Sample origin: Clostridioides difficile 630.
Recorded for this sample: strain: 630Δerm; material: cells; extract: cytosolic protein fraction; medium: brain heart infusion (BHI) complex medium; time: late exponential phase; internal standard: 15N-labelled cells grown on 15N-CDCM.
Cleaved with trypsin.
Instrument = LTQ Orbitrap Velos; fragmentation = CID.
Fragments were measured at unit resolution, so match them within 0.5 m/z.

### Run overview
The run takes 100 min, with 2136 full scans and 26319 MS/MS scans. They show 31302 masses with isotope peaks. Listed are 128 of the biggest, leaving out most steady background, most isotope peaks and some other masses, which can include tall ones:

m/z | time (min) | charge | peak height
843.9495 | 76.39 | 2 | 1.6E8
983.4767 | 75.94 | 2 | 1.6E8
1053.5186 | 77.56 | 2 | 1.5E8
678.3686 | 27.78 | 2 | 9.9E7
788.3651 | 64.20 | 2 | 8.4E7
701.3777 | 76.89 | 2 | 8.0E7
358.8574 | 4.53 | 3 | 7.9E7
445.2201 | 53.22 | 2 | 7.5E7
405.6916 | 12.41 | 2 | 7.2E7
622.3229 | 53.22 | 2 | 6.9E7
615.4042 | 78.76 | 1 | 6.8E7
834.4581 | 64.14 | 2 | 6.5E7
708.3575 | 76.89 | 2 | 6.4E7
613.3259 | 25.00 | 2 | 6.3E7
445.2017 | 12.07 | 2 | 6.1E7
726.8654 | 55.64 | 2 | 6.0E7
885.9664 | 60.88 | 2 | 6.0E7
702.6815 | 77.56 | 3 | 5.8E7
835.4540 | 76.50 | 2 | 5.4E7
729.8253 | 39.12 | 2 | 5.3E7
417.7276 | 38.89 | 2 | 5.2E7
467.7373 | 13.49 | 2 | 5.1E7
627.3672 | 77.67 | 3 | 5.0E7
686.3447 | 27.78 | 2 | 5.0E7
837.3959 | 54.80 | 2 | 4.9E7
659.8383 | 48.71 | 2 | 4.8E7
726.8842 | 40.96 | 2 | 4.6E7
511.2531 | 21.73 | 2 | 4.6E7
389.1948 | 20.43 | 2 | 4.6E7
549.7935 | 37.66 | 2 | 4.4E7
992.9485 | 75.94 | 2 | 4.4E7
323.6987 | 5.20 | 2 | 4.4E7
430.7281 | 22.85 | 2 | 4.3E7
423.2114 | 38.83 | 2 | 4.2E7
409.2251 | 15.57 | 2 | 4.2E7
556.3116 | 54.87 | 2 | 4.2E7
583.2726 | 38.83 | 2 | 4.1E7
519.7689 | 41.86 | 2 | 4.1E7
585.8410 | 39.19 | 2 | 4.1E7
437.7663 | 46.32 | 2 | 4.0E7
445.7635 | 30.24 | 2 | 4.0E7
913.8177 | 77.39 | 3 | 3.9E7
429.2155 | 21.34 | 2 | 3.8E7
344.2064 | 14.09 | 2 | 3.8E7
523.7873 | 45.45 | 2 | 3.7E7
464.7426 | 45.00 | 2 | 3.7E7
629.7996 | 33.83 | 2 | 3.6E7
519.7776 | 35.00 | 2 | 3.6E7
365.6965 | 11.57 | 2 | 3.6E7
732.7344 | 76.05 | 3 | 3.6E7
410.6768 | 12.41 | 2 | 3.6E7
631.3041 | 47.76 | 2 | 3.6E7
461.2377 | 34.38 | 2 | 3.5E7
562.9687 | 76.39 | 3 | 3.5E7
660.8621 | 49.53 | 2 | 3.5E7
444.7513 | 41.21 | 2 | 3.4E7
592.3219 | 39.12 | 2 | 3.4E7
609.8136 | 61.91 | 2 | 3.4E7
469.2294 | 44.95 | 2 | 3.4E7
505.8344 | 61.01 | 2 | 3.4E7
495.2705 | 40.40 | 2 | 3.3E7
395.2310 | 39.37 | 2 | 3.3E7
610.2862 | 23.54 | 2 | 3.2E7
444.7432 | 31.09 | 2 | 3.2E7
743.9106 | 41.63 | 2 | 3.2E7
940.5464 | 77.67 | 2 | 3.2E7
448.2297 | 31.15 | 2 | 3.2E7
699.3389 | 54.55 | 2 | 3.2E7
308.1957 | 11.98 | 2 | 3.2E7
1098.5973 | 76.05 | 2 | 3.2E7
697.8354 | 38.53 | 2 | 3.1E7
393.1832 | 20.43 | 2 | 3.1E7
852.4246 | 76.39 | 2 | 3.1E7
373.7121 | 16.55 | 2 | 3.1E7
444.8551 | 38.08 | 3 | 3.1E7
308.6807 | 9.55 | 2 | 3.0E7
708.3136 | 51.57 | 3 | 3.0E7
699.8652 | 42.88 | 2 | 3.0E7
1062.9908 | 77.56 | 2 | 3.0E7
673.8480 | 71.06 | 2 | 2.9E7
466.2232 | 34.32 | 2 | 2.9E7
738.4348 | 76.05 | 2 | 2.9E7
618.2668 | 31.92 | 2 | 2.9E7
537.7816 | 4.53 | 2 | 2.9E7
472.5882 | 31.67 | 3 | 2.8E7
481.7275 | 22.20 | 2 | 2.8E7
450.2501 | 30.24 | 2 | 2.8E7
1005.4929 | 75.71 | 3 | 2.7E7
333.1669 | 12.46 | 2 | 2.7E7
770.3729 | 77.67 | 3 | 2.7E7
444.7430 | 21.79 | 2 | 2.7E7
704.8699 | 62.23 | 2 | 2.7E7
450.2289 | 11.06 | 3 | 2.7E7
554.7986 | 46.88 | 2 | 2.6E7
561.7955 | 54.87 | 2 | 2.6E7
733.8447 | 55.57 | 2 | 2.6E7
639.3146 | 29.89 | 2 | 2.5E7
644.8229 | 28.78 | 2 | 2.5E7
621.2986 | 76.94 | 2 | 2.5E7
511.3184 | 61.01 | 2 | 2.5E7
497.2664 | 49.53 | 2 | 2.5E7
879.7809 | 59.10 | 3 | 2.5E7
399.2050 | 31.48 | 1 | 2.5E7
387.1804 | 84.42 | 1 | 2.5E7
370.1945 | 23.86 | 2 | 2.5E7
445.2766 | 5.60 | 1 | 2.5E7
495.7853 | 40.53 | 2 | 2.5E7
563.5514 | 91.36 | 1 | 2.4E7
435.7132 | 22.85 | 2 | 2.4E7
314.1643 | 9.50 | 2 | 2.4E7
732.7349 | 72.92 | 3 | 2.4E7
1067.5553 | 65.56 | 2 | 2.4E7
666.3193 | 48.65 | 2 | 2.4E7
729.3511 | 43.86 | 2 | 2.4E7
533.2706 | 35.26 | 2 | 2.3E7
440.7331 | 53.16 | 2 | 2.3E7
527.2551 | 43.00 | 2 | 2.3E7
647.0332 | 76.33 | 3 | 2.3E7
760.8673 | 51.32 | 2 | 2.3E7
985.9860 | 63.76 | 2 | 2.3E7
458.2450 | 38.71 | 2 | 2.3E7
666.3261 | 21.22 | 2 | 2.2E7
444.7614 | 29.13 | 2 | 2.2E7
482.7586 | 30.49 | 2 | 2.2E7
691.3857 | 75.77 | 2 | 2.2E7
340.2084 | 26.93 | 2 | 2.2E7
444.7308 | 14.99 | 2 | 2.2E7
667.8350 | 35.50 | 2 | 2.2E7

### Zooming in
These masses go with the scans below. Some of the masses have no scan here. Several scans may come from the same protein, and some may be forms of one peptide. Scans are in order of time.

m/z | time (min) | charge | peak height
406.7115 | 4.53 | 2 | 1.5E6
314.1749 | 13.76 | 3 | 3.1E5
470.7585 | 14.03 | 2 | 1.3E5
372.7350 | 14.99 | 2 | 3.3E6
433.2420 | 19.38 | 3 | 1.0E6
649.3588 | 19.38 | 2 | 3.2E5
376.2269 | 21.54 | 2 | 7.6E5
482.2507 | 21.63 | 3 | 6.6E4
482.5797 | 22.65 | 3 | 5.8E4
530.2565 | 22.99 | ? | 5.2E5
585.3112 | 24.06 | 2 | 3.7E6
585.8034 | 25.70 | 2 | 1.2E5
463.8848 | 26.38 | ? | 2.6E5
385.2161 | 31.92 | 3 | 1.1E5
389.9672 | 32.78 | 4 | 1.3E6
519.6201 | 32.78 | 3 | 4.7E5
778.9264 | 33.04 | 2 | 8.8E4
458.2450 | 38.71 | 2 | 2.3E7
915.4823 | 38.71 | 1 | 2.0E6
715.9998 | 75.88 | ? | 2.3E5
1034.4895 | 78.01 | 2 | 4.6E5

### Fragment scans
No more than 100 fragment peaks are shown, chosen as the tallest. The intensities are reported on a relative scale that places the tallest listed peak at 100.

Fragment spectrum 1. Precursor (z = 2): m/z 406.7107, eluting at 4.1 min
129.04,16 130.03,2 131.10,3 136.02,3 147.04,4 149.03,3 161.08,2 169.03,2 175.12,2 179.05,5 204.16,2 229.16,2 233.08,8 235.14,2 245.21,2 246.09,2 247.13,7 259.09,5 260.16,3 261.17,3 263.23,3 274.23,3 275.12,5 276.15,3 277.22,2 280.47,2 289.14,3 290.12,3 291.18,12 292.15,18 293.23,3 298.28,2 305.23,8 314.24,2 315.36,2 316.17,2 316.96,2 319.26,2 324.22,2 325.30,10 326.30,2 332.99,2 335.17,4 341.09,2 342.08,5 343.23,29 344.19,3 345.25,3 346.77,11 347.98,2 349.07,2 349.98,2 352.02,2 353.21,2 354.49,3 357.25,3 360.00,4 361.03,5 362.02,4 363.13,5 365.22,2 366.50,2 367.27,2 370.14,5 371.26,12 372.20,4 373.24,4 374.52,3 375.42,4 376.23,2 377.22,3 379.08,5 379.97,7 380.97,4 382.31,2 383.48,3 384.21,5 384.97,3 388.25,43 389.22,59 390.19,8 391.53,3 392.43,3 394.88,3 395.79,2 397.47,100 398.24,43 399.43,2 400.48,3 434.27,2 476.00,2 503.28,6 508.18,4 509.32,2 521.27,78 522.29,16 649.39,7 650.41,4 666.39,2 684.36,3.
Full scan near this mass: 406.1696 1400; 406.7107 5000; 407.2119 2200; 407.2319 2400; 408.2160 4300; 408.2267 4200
Identified fragments: 147.04 = y1 | 204.16 = y2 | 305.23 = y3 | 434.27 = y4 | 521.27 = y5 | 325.30 = y6(2+) | 292.15 = b2 | 508.18 = b4 | 129.04 = y1-18 | 503.28 = y5-18 | 274.23 = b2-18 | 275.12 = b2-17 | 397.47 = precursor-18(2+) | 522.29 = y5+i
Sequence: YKSETGK
ID confidence: confident, 99%

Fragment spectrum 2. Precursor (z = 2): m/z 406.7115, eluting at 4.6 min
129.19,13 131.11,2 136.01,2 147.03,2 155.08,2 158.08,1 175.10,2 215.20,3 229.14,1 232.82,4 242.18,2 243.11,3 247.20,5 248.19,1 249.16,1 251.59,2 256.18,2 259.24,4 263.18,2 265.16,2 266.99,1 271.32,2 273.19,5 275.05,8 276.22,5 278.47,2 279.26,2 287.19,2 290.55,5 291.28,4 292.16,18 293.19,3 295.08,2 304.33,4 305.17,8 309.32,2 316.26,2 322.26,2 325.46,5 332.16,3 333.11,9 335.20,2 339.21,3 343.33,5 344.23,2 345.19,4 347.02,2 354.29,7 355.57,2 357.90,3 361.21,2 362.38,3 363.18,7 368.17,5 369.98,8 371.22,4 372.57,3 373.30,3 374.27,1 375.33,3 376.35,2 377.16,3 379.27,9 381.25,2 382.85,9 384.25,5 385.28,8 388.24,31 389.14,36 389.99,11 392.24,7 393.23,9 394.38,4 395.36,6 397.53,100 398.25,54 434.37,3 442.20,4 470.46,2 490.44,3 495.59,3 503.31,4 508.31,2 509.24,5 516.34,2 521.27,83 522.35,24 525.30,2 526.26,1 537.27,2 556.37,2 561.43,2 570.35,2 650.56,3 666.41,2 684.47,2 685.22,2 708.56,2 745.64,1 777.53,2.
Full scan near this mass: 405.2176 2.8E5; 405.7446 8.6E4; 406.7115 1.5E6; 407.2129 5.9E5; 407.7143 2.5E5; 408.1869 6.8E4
The same precursor as scan 1 and at about the same time. Recurring here: that scan's b2, y1, y3 and y5.
Identified fragments: 147.03 = y1 | 305.17 = y3 | 521.27 = y5 | 292.16 = b2 | 379.27 = b3 | 129.19 = y1-18 | 287.19 = y3-18 | 503.31 = y5-18 | 275.05 = b2-17 | 361.21 = b3-18 | 397.53 = precursor-18(2+) | 522.35 = y5+i
Sequence: YKSETGK
ID confidence: fairly confident, 90%

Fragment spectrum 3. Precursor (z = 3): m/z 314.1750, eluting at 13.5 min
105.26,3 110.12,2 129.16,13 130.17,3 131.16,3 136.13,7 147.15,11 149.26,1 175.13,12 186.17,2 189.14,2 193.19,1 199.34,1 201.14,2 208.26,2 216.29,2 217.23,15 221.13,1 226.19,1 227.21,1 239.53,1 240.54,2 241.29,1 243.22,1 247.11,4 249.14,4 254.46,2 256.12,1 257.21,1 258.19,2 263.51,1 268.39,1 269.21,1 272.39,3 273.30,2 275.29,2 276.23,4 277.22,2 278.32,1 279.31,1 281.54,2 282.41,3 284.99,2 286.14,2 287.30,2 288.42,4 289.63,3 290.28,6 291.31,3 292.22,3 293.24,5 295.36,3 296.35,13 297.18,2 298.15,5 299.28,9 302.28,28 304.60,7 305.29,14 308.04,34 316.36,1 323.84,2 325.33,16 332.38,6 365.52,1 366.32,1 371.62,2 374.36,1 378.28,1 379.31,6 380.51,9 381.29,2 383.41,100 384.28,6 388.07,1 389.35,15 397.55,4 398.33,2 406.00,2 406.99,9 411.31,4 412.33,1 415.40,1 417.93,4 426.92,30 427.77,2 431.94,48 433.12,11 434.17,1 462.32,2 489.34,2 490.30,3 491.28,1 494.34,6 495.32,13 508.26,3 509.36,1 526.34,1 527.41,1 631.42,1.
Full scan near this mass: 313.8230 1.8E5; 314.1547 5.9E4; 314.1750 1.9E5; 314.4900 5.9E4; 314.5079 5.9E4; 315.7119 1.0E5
Compared with scan 2, this peptide measures about 128.09 Da heavier. Recurring here: scan 2's b2, b3 and y1.
Identified fragments: 147.15 = y1 | 332.38 = y3 | 292.22 = b2 | 379.31 = b3 | 508.26 = b4 | 305.29 = b5(2+) | 129.16 = y1-18 | 380.51 = y7-18(2+) | 296.35 = b5-18(2+) | 217.23 = y4(2+) or y6(3+) | 308.04 = precursor-18(3+) | 509.36 = b4+i
Sequence: YKSETGKK
ID confidence: confident, 99%

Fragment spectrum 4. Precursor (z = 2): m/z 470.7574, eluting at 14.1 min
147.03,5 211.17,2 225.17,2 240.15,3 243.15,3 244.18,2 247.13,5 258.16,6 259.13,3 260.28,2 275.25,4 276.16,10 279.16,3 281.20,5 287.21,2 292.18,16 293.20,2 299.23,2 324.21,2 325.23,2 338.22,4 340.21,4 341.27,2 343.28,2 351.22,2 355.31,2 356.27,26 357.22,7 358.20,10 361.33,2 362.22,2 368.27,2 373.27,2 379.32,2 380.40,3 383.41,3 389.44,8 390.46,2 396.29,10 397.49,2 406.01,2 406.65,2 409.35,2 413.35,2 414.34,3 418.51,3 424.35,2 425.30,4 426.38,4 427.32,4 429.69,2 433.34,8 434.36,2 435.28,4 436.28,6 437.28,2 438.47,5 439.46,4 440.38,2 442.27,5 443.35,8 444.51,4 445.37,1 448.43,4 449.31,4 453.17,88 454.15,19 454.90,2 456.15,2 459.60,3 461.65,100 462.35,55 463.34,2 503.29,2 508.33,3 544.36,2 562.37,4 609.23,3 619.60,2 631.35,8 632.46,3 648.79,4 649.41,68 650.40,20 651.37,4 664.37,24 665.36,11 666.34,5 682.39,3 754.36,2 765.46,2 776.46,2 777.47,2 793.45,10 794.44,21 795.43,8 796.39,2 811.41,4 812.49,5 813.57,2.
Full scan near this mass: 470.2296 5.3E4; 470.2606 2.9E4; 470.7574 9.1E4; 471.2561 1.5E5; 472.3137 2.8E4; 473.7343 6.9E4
Same neutral mass as scan 3, at another charge. Shared peaks include scan 3's b2, b3 and b4.
Identified fragments: 433.34 = y4 | 562.37 = y5 | 649.41 = y6 | 292.18 = b2 | 379.32 = b3 | 508.33 = b4 | 609.23 = b5 | 666.34 = b6 | 794.44 = b7 | 631.35 = y6-18 | 362.22 = b3-17 | 351.22 = a3 | 461.65 = precursor-18(2+) | 434.36 = y4+i | 632.46 = y6-18+i | 650.40 = y6+i | 795.43 = b7+i
Sequence: YKSETGKK
ID confidence: confident, 99%

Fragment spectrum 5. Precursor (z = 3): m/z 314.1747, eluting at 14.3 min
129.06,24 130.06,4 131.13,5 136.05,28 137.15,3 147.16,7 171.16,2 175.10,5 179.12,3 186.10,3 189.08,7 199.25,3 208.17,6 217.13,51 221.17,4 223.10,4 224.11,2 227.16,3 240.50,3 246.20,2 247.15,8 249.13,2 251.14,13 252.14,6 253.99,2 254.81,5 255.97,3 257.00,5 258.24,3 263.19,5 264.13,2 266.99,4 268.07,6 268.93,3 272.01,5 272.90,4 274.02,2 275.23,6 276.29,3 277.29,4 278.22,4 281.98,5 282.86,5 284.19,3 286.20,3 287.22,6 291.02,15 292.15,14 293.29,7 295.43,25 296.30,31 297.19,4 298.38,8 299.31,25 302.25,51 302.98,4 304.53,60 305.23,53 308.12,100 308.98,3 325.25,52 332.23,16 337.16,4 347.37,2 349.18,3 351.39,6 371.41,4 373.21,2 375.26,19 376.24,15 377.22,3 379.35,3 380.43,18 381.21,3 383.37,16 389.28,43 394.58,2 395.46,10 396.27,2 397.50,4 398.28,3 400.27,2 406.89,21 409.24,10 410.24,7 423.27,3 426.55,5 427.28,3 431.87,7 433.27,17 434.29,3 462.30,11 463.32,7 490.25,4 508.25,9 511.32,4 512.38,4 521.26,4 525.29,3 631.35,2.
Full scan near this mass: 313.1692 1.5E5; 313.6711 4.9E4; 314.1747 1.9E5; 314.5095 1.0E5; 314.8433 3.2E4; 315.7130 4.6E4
Same precursor as scan 3. Recurring here: that scan's b4, b5(2+), y1 and y3.
Identified fragments: 147.16 = y1 | 332.23 = y3 | 433.27 = y4 | 217.13 = y4(2+) | 325.25 = y6(2+) | 389.28 = y7(2+) | 508.25 = b4 | 305.23 = b5(2+) | 129.06 = y1-18 | 380.43 = y7-18(2+) | 296.30 = b5-18(2+) | 308.12 = precursor-18(3+) | 136.05 = Y immonium | 434.29 = y4+i
Sequence: YKSETGKK
ID confidence: confident, 99%

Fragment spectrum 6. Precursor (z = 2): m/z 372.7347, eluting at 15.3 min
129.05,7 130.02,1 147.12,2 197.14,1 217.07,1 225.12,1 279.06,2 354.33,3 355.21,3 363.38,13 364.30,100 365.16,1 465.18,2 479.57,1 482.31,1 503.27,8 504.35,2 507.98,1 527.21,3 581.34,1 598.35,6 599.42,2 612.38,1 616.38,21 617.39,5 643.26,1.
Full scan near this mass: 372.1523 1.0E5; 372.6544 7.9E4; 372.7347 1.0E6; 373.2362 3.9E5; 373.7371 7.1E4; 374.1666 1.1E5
Identified fragments: 147.12 = y1 | 503.27 = y5 | 616.38 = y6 | 129.05 = y1-18 | 354.33 = b3-17 | 363.38 = precursor-18(2+) | 504.35 = y5+i | 617.39 = y6+i
Sequence: KLEAGVK
ID confidence: leaning, 75%

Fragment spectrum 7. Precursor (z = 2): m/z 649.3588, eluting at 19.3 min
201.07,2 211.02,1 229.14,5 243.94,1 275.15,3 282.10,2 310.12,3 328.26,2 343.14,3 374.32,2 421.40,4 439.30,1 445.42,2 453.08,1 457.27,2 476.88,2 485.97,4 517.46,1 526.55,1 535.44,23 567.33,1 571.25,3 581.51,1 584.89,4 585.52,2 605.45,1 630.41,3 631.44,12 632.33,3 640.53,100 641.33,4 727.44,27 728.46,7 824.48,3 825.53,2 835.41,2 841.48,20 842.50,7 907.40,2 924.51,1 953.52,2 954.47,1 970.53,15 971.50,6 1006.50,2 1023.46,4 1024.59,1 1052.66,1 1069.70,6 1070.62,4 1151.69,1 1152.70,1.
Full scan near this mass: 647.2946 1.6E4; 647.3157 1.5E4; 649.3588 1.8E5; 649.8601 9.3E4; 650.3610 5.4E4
Identified fragments: 275.15 = y2 | 374.32 = y3 | 630.41 = y6 | 727.44 = y7 | 841.48 = y8 | 421.40 = y8(2+) | 970.53 = y9 | 485.97 = y9(2+) | 1069.70 = y10 | 535.44 = y10(2+) | 584.89 = y11(2+) | 229.14 = b2 | 328.26 = b3 | 457.27 = b4 | 571.25 = b5 | 1023.46 = b10 | 824.48 = y8-17 | 476.88 = y9-18(2+) | 310.12 = b3-18 | 640.53 = precursor-18(2+) | 728.46 = y7+i | 825.53 = y8-17+i | 842.50 = y8+i | 971.50 = y9+i | 1024.59 = b10+i | 1070.62 = y10+i
Sequence: EVVENPNAAVKK
ID confidence: confident, 99%

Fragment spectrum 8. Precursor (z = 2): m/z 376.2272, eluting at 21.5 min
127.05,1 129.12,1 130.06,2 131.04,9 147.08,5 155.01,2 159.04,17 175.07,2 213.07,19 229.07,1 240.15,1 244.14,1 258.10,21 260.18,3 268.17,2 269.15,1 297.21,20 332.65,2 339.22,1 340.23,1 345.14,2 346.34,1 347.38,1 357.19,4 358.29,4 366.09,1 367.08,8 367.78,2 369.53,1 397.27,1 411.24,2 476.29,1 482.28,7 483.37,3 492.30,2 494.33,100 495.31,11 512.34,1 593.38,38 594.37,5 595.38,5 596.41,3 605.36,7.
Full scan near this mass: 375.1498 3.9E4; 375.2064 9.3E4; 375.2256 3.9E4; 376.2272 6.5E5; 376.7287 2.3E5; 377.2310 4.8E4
Identified fragments: 147.08 = y1 | 260.18 = y2 | 494.33 = y4 | 593.38 = y5 | 297.21 = y5(2+) | 159.04 = b2 | 258.10 = b3 | 492.30 = b5 | 605.36 = b6 | 130.06 = y1-17 | 131.04 = a2 | 367.08 = precursor-18(2+) | 495.31 = y4+i | 594.37 = y5+i
Sequence: SAVPHIK
ID confidence: confident, 99%

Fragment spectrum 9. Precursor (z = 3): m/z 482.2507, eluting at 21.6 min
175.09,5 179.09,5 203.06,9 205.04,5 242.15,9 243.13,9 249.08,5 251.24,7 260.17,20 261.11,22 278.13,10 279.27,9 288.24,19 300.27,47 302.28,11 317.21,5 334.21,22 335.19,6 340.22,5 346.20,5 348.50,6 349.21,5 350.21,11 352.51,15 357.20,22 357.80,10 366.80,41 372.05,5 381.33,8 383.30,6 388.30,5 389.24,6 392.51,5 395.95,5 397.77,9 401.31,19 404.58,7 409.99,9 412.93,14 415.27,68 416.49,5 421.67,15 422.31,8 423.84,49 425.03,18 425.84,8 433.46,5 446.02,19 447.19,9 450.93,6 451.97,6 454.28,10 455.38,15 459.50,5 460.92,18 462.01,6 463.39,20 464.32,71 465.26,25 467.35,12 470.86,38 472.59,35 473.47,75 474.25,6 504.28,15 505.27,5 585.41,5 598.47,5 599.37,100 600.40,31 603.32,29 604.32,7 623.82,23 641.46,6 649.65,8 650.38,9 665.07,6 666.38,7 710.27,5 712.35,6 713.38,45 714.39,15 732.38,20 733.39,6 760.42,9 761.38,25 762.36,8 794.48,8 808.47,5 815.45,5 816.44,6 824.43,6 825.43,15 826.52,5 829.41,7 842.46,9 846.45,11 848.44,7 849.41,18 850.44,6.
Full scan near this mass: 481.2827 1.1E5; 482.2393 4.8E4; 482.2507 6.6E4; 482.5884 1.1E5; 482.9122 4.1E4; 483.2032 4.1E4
Identified fragments: 317.21 = y3 | 388.30 = y4 | 599.37 = y6 | 300.27 = y6(2+) | 713.38 = y7 | 357.20 = y7(2+) | 842.46 = y8 | 421.67 = y8(2+) | 203.06 = b3(2+) | 504.28 = b4 | 603.32 = b5 | 302.28 = b5(2+) | 732.38 = b6 | 366.80 = b6(2+) | 846.45 = b7 | 423.84 = b7(2+) | 472.59 = b8(2+) | 505.27 = b4+i | 604.32 = b5+i | 714.39 = y7+i | 733.39 = b6+i
Sequence: M[Oxidation]KEVVENPNAAVK
ID confidence: fairly confident, 90%

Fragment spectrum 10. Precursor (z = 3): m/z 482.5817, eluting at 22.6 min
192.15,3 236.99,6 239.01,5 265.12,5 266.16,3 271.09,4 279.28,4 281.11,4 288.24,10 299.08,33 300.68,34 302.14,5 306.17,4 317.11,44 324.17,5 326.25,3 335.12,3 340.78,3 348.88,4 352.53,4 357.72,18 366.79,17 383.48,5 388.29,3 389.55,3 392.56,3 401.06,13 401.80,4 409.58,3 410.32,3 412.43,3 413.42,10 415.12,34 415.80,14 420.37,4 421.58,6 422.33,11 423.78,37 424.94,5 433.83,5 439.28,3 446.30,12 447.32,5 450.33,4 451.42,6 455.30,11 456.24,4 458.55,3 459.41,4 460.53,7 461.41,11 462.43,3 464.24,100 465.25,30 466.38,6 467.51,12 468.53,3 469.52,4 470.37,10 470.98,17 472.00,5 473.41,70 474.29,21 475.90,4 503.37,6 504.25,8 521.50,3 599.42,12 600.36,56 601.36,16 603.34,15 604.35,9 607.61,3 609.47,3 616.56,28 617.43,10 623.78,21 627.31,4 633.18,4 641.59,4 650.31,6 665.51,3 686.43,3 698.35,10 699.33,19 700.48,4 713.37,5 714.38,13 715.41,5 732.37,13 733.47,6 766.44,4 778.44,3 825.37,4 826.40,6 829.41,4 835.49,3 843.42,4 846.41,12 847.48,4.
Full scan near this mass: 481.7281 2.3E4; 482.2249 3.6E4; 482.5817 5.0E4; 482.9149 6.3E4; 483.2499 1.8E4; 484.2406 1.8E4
Relative to scan 9, the neutral mass is about 0.99 Da heavier. The peaks in common include scan 9's b5, b6, b6(2+), b7, b7(2+), y3, y4 and y6(2+).
Identified fragments: 317.11 = y3 | 388.29 = y4 | 503.37 = y5 | 600.36 = y6 | 300.68 = y6(2+) | 714.38 = y7 | 843.42 = y8 | 422.33 = y8(2+) | 504.25 = b4 | 603.34 = b5 | 732.37 = b6 | 366.79 = b6(2+) | 846.41 = b7 | 423.78 = b7(2+) | 357.72 = y7(2+) or b6-18(2+) | 601.36 = y6+i | 715.41 = y7+i | 733.47 = b6+i | 847.48 = b7+i
Sequence: M[Oxidation]KEVVENPN[Deamidated]AAVK
ID confidence: fairly confident, 95%

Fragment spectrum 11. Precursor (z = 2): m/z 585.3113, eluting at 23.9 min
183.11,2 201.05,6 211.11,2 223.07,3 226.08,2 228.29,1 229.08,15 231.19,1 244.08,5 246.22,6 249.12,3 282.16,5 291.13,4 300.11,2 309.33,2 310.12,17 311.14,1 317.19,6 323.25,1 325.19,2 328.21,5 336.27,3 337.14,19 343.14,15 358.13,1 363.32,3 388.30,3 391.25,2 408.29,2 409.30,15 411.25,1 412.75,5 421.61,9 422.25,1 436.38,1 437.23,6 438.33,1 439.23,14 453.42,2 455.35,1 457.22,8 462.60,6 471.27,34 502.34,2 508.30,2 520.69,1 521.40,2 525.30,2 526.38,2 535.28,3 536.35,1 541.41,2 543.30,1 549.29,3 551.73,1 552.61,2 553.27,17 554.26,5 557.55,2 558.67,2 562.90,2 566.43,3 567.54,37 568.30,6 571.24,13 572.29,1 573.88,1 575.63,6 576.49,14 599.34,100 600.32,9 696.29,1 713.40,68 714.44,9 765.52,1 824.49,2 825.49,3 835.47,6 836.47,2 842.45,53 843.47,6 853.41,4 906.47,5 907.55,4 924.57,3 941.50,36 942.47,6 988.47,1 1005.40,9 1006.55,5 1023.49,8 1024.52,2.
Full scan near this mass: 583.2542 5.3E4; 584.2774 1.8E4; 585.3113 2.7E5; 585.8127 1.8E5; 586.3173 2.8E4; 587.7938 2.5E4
Relative to scan 7, this peptide measures about 128.10 Da lighter. Shared peaks include scan 7's b2, b3, b4, b5 and b10. Moved by the same mass, divided by the ion's charge: that scan's y3 to 246.22 (y2 here), y7 to 599.34 (y6 here), y8 to 713.40 (y7 here), y9 to 842.45 (y8 here), y9(2+) to 421.61 (y8(2+) here).
Identified fragments: 246.22 = y2 | 317.19 = y3 | 388.30 = y4 | 599.34 = y6 | 713.40 = y7 | 842.45 = y8 | 421.61 = y8(2+) | 941.50 = y9 | 471.27 = y9(2+) | 229.08 = b2 | 328.21 = b3 | 457.22 = b4 | 571.24 = b5 | 853.41 = b8 | 1023.49 = b10 | 824.49 = y8-18 | 211.11 = b2-18 | 310.12 = b3-18 | 439.23 = b4-18 | 553.27 = b5-18 | 835.47 = b8-18 | 906.47 = b9-18 | 1005.40 = b10-18 | 201.05 = a2 | 576.49 = precursor-18(2+) | 572.29 = b5+i | 600.32 = y6+i | 714.44 = y7+i | 843.47 = y8+i | 942.47 = y9+i | 1024.52 = b10+i
Sequence: EVVENPNAAVK
ID confidence: confident, 99%

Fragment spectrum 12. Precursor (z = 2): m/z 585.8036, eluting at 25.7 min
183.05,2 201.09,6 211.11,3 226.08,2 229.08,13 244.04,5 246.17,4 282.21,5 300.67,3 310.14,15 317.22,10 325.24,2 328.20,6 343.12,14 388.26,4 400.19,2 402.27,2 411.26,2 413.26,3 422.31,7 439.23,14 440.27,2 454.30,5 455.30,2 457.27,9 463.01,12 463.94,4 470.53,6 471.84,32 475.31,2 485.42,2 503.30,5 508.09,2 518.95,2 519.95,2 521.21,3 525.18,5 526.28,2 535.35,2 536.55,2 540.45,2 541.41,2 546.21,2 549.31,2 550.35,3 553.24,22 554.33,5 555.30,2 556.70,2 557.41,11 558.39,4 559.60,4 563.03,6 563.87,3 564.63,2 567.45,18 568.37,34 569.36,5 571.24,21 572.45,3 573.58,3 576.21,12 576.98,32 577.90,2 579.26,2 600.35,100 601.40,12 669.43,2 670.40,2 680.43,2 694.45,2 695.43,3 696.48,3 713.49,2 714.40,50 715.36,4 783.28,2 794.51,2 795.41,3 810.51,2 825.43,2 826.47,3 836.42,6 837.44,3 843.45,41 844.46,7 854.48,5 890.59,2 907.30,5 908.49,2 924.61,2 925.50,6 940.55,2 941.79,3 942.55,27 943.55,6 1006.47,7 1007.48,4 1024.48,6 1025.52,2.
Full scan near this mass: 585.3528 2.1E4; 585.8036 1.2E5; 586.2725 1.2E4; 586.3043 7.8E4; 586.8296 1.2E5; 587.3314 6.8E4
Against scan 11, the neutral mass is about 0.98 Da heavier. Recurring here: that scan's b2, b3, b4, b5, y2, y3 and y4.
Identified fragments: 246.17 = y2 | 317.22 = y3 | 388.26 = y4 | 503.30 = y5 | 600.35 = y6 | 714.40 = y7 | 843.45 = y8 | 942.55 = y9 | 471.84 = y9(2+) | 229.08 = b2 | 328.20 = b3 | 457.27 = b4 | 571.24 = b5 | 783.28 = b7 | 854.48 = b8 | 1024.48 = b10 | 825.43 = y8-18 | 463.01 = y9-18(2+) | 211.11 = b2-18 | 310.14 = b3-18 | 439.23 = b4-18 | 553.24 = b5-18 | 836.42 = b8-18 | 1006.47 = b10-18 | 201.09 = a2 | 576.98 = precursor-18(2+) | 601.40 = y6+i | 715.36 = y7+i | 844.46 = y8+i | 943.55 = y9+i | 1025.52 = b10+i
Sequence: EVVENPN[Deamidated]AAVK
ID confidence: confident, 98%

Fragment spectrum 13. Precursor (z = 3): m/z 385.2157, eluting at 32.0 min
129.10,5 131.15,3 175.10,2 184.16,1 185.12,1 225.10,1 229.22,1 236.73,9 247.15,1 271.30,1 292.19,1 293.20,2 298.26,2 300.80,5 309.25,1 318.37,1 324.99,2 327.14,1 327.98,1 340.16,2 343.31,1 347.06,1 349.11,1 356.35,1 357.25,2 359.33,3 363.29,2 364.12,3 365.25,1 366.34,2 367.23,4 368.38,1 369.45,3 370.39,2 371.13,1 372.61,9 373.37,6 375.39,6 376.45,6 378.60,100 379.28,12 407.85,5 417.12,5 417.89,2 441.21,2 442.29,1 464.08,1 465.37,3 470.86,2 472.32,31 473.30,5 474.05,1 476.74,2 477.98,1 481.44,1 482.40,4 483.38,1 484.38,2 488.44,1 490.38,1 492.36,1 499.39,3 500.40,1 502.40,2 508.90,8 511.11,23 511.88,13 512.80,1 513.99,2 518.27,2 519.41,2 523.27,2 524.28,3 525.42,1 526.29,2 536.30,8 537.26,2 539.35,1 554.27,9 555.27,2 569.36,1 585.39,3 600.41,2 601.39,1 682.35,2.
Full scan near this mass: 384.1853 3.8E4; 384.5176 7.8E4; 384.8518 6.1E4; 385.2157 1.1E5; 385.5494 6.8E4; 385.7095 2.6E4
Identified fragments: 375.39 = y3 | 472.32 = y4 | 236.73 = y4(2+) | 300.80 = y5(2+) | 407.85 = y7(2+) | 465.37 = y8(2+) | 508.90 = y9(2+) | 340.16 = b3 | 441.21 = b4 | 554.27 = b5 | 682.35 = b6 | 536.30 = b5-18 | 379.28 = precursor-18(3+) | 473.30 = y4+i | 537.26 = b5-18+i | 555.27 = b5+i
Sequence: HSN[Deamidated]TIKPSIR
ID confidence: confident, 99%

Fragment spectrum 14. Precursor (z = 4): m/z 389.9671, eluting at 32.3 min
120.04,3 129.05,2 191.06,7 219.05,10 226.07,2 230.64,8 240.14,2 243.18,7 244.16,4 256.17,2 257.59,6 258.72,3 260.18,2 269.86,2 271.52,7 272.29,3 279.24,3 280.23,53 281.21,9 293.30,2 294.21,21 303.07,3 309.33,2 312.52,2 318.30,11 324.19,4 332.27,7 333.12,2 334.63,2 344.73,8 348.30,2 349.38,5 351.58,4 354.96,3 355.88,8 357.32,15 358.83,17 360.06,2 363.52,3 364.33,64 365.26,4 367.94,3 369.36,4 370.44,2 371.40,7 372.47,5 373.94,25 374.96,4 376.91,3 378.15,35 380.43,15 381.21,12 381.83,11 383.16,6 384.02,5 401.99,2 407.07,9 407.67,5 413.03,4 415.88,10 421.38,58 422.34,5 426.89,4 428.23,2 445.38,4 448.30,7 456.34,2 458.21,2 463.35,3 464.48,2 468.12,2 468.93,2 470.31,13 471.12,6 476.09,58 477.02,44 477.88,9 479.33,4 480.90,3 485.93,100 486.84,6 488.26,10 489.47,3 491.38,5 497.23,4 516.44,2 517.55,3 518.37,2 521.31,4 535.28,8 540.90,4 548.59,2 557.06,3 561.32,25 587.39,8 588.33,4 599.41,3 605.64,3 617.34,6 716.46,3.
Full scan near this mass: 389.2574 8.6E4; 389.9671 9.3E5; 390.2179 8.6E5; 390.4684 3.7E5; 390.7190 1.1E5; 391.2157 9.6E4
Compared with scan 7, this peptide measures about 259.14 Da heavier. The peaks in common include scan 7's y8(2+) and y9(2+). Moved by the same mass: that scan's b2 to 488.26 (b4 here), b3 to 587.39 (b5 here), b4 to 716.46 (b6 here).
Identified fragments: 445.38 = y4 | 516.44 = y5 | 364.33 = y7(2+) | 421.38 = y8(2+) | 485.93 = y9(2+) | 476.09 = y13(3+) | 260.18 = b2 | 488.26 = b4 | 587.39 = b5 | 294.21 = b5(2+) | 716.46 = b6 | 358.83 = b6(2+) | 415.88 = b7(2+) | 357.32 = y3-17 or y10(3+) | 470.31 = b4-18 or y13-18(3+) | 588.33 = b5+i
Sequence: MKEVVENPNAAVKK
ID confidence: confident, 99%

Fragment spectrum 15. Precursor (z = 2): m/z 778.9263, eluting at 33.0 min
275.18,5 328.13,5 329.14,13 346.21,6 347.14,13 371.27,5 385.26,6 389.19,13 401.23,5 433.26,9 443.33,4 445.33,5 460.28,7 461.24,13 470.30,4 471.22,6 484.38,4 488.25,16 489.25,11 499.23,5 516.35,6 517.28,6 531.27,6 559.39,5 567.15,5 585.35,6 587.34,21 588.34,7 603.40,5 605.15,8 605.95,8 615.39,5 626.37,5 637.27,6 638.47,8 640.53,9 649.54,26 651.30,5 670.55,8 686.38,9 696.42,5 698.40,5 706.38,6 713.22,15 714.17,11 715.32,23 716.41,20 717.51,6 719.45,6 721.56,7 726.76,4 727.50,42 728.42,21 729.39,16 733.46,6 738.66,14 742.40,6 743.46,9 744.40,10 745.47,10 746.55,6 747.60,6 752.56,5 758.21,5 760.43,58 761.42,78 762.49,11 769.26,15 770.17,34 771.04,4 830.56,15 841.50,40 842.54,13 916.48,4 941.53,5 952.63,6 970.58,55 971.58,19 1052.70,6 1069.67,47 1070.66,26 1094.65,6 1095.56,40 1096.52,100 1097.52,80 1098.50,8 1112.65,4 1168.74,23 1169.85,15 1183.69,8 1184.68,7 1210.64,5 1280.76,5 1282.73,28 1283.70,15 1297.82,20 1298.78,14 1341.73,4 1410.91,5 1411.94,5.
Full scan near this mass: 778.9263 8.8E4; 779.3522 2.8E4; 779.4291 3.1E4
Same neutral mass as scan 14, in a different charge state. Recurring here: that scan's b4, b5, b6, y4 and y5.
Identified fragments: 275.18 = y2 | 445.33 = y4 | 516.35 = y5 | 727.50 = y7 | 841.50 = y8 | 970.58 = y9 | 1069.67 = y10 | 1168.74 = y11 | 1297.82 = y12 | 649.54 = y12(2+) | 389.19 = b3 | 488.25 = b4 | 587.34 = b5 | 716.41 = b6 | 830.56 = b7 | 1112.65 = b10 | 1183.69 = b11 | 1282.73 = b12 | 1410.91 = b13 | 952.63 = y9-18 | 1052.70 = y10-17 | 1280.76 = y12-17 | 640.53 = y12-18(2+) | 371.27 = b3-18 | 470.30 = b4-18 | 471.22 = b4-17 | 698.40 = b6-18 | 1094.65 = b10-18 | 1095.56 = b10-17 | 460.28 = a4 | 559.39 = a5 | 770.17 = precursor-18(2+) | 588.34 = b5+i | 717.51 = b6+i | 728.42 = y7+i | 842.54 = y8+i | 971.58 = y9+i | 1070.66 = y10+i | 1169.85 = y11+i | 1184.68 = b11+i | 1283.70 = b12+i | 1298.78 = y12+i | 1411.94 = b13+i
Sequence: MKEVVENPNAAVKK
ID confidence: confident, 99%

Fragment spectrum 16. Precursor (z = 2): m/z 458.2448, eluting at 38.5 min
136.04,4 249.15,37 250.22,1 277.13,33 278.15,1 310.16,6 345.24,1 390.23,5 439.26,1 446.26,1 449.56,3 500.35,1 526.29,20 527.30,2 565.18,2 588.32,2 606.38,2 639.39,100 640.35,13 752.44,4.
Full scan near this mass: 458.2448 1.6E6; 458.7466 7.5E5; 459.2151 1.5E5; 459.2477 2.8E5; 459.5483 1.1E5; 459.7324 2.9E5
Identified fragments: 310.16 = y2 | 439.26 = y3 | 526.29 = y4 | 639.39 = y5 | 752.44 = y6 | 277.13 = b2 | 390.23 = b3 | 606.38 = b5 | 588.32 = b5-18 | 249.15 = a2 | 527.30 = y4+i | 640.35 = y5+i
Sequence: YLISEYK
ID confidence: confident, 99%

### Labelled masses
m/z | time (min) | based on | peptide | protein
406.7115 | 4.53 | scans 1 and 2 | YKSETGK | hadC
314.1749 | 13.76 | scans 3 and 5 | YKSETGKK | hadC
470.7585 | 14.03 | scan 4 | YKSETGKK | hadC
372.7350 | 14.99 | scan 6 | KLEAGVK (uncertain) | hadC, if the peptide is right
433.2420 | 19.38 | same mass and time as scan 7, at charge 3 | EVVENPNAAVKK | hadC
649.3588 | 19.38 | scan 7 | EVVENPNAAVKK | hadC
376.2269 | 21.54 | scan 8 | SAVPHIK | hadC
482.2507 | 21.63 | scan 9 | M[Oxidation]KEVVENPNAAVK | hadC
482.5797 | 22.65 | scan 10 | M[Oxidation]KEVVENPN[Deamidated]AAVK | hadC
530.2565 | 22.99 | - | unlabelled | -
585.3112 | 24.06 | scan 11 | EVVENPNAAVK | hadC
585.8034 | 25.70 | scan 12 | EVVENPN[Deamidated]AAVK | hadC
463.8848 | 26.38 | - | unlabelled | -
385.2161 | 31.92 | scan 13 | HSN[Deamidated]TIKPSIR | hadC
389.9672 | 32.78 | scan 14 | MKEVVENPNAAVKK | hadC
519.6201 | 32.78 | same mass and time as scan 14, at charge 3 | MKEVVENPNAAVKK | hadC
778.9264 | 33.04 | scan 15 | MKEVVENPNAAVKK | hadC
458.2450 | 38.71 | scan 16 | YLISEYK | hadC
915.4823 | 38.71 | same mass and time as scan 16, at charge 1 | YLISEYK | hadC
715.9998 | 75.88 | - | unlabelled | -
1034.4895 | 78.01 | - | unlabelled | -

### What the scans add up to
- Scans 1, 2, 3, 4, 5, 7, 8, 9, 10, 11, 12, 13, 14, 15 and 16: 9 peptides of (R)-2-hydroxyisocaproyl-CoA dehydratase beta subunit (hadC, Q5U923). These scans cover residues 8-29, 111-117, 135-141 and 184-193 of its 375 residues. Scan 6 may belong here too.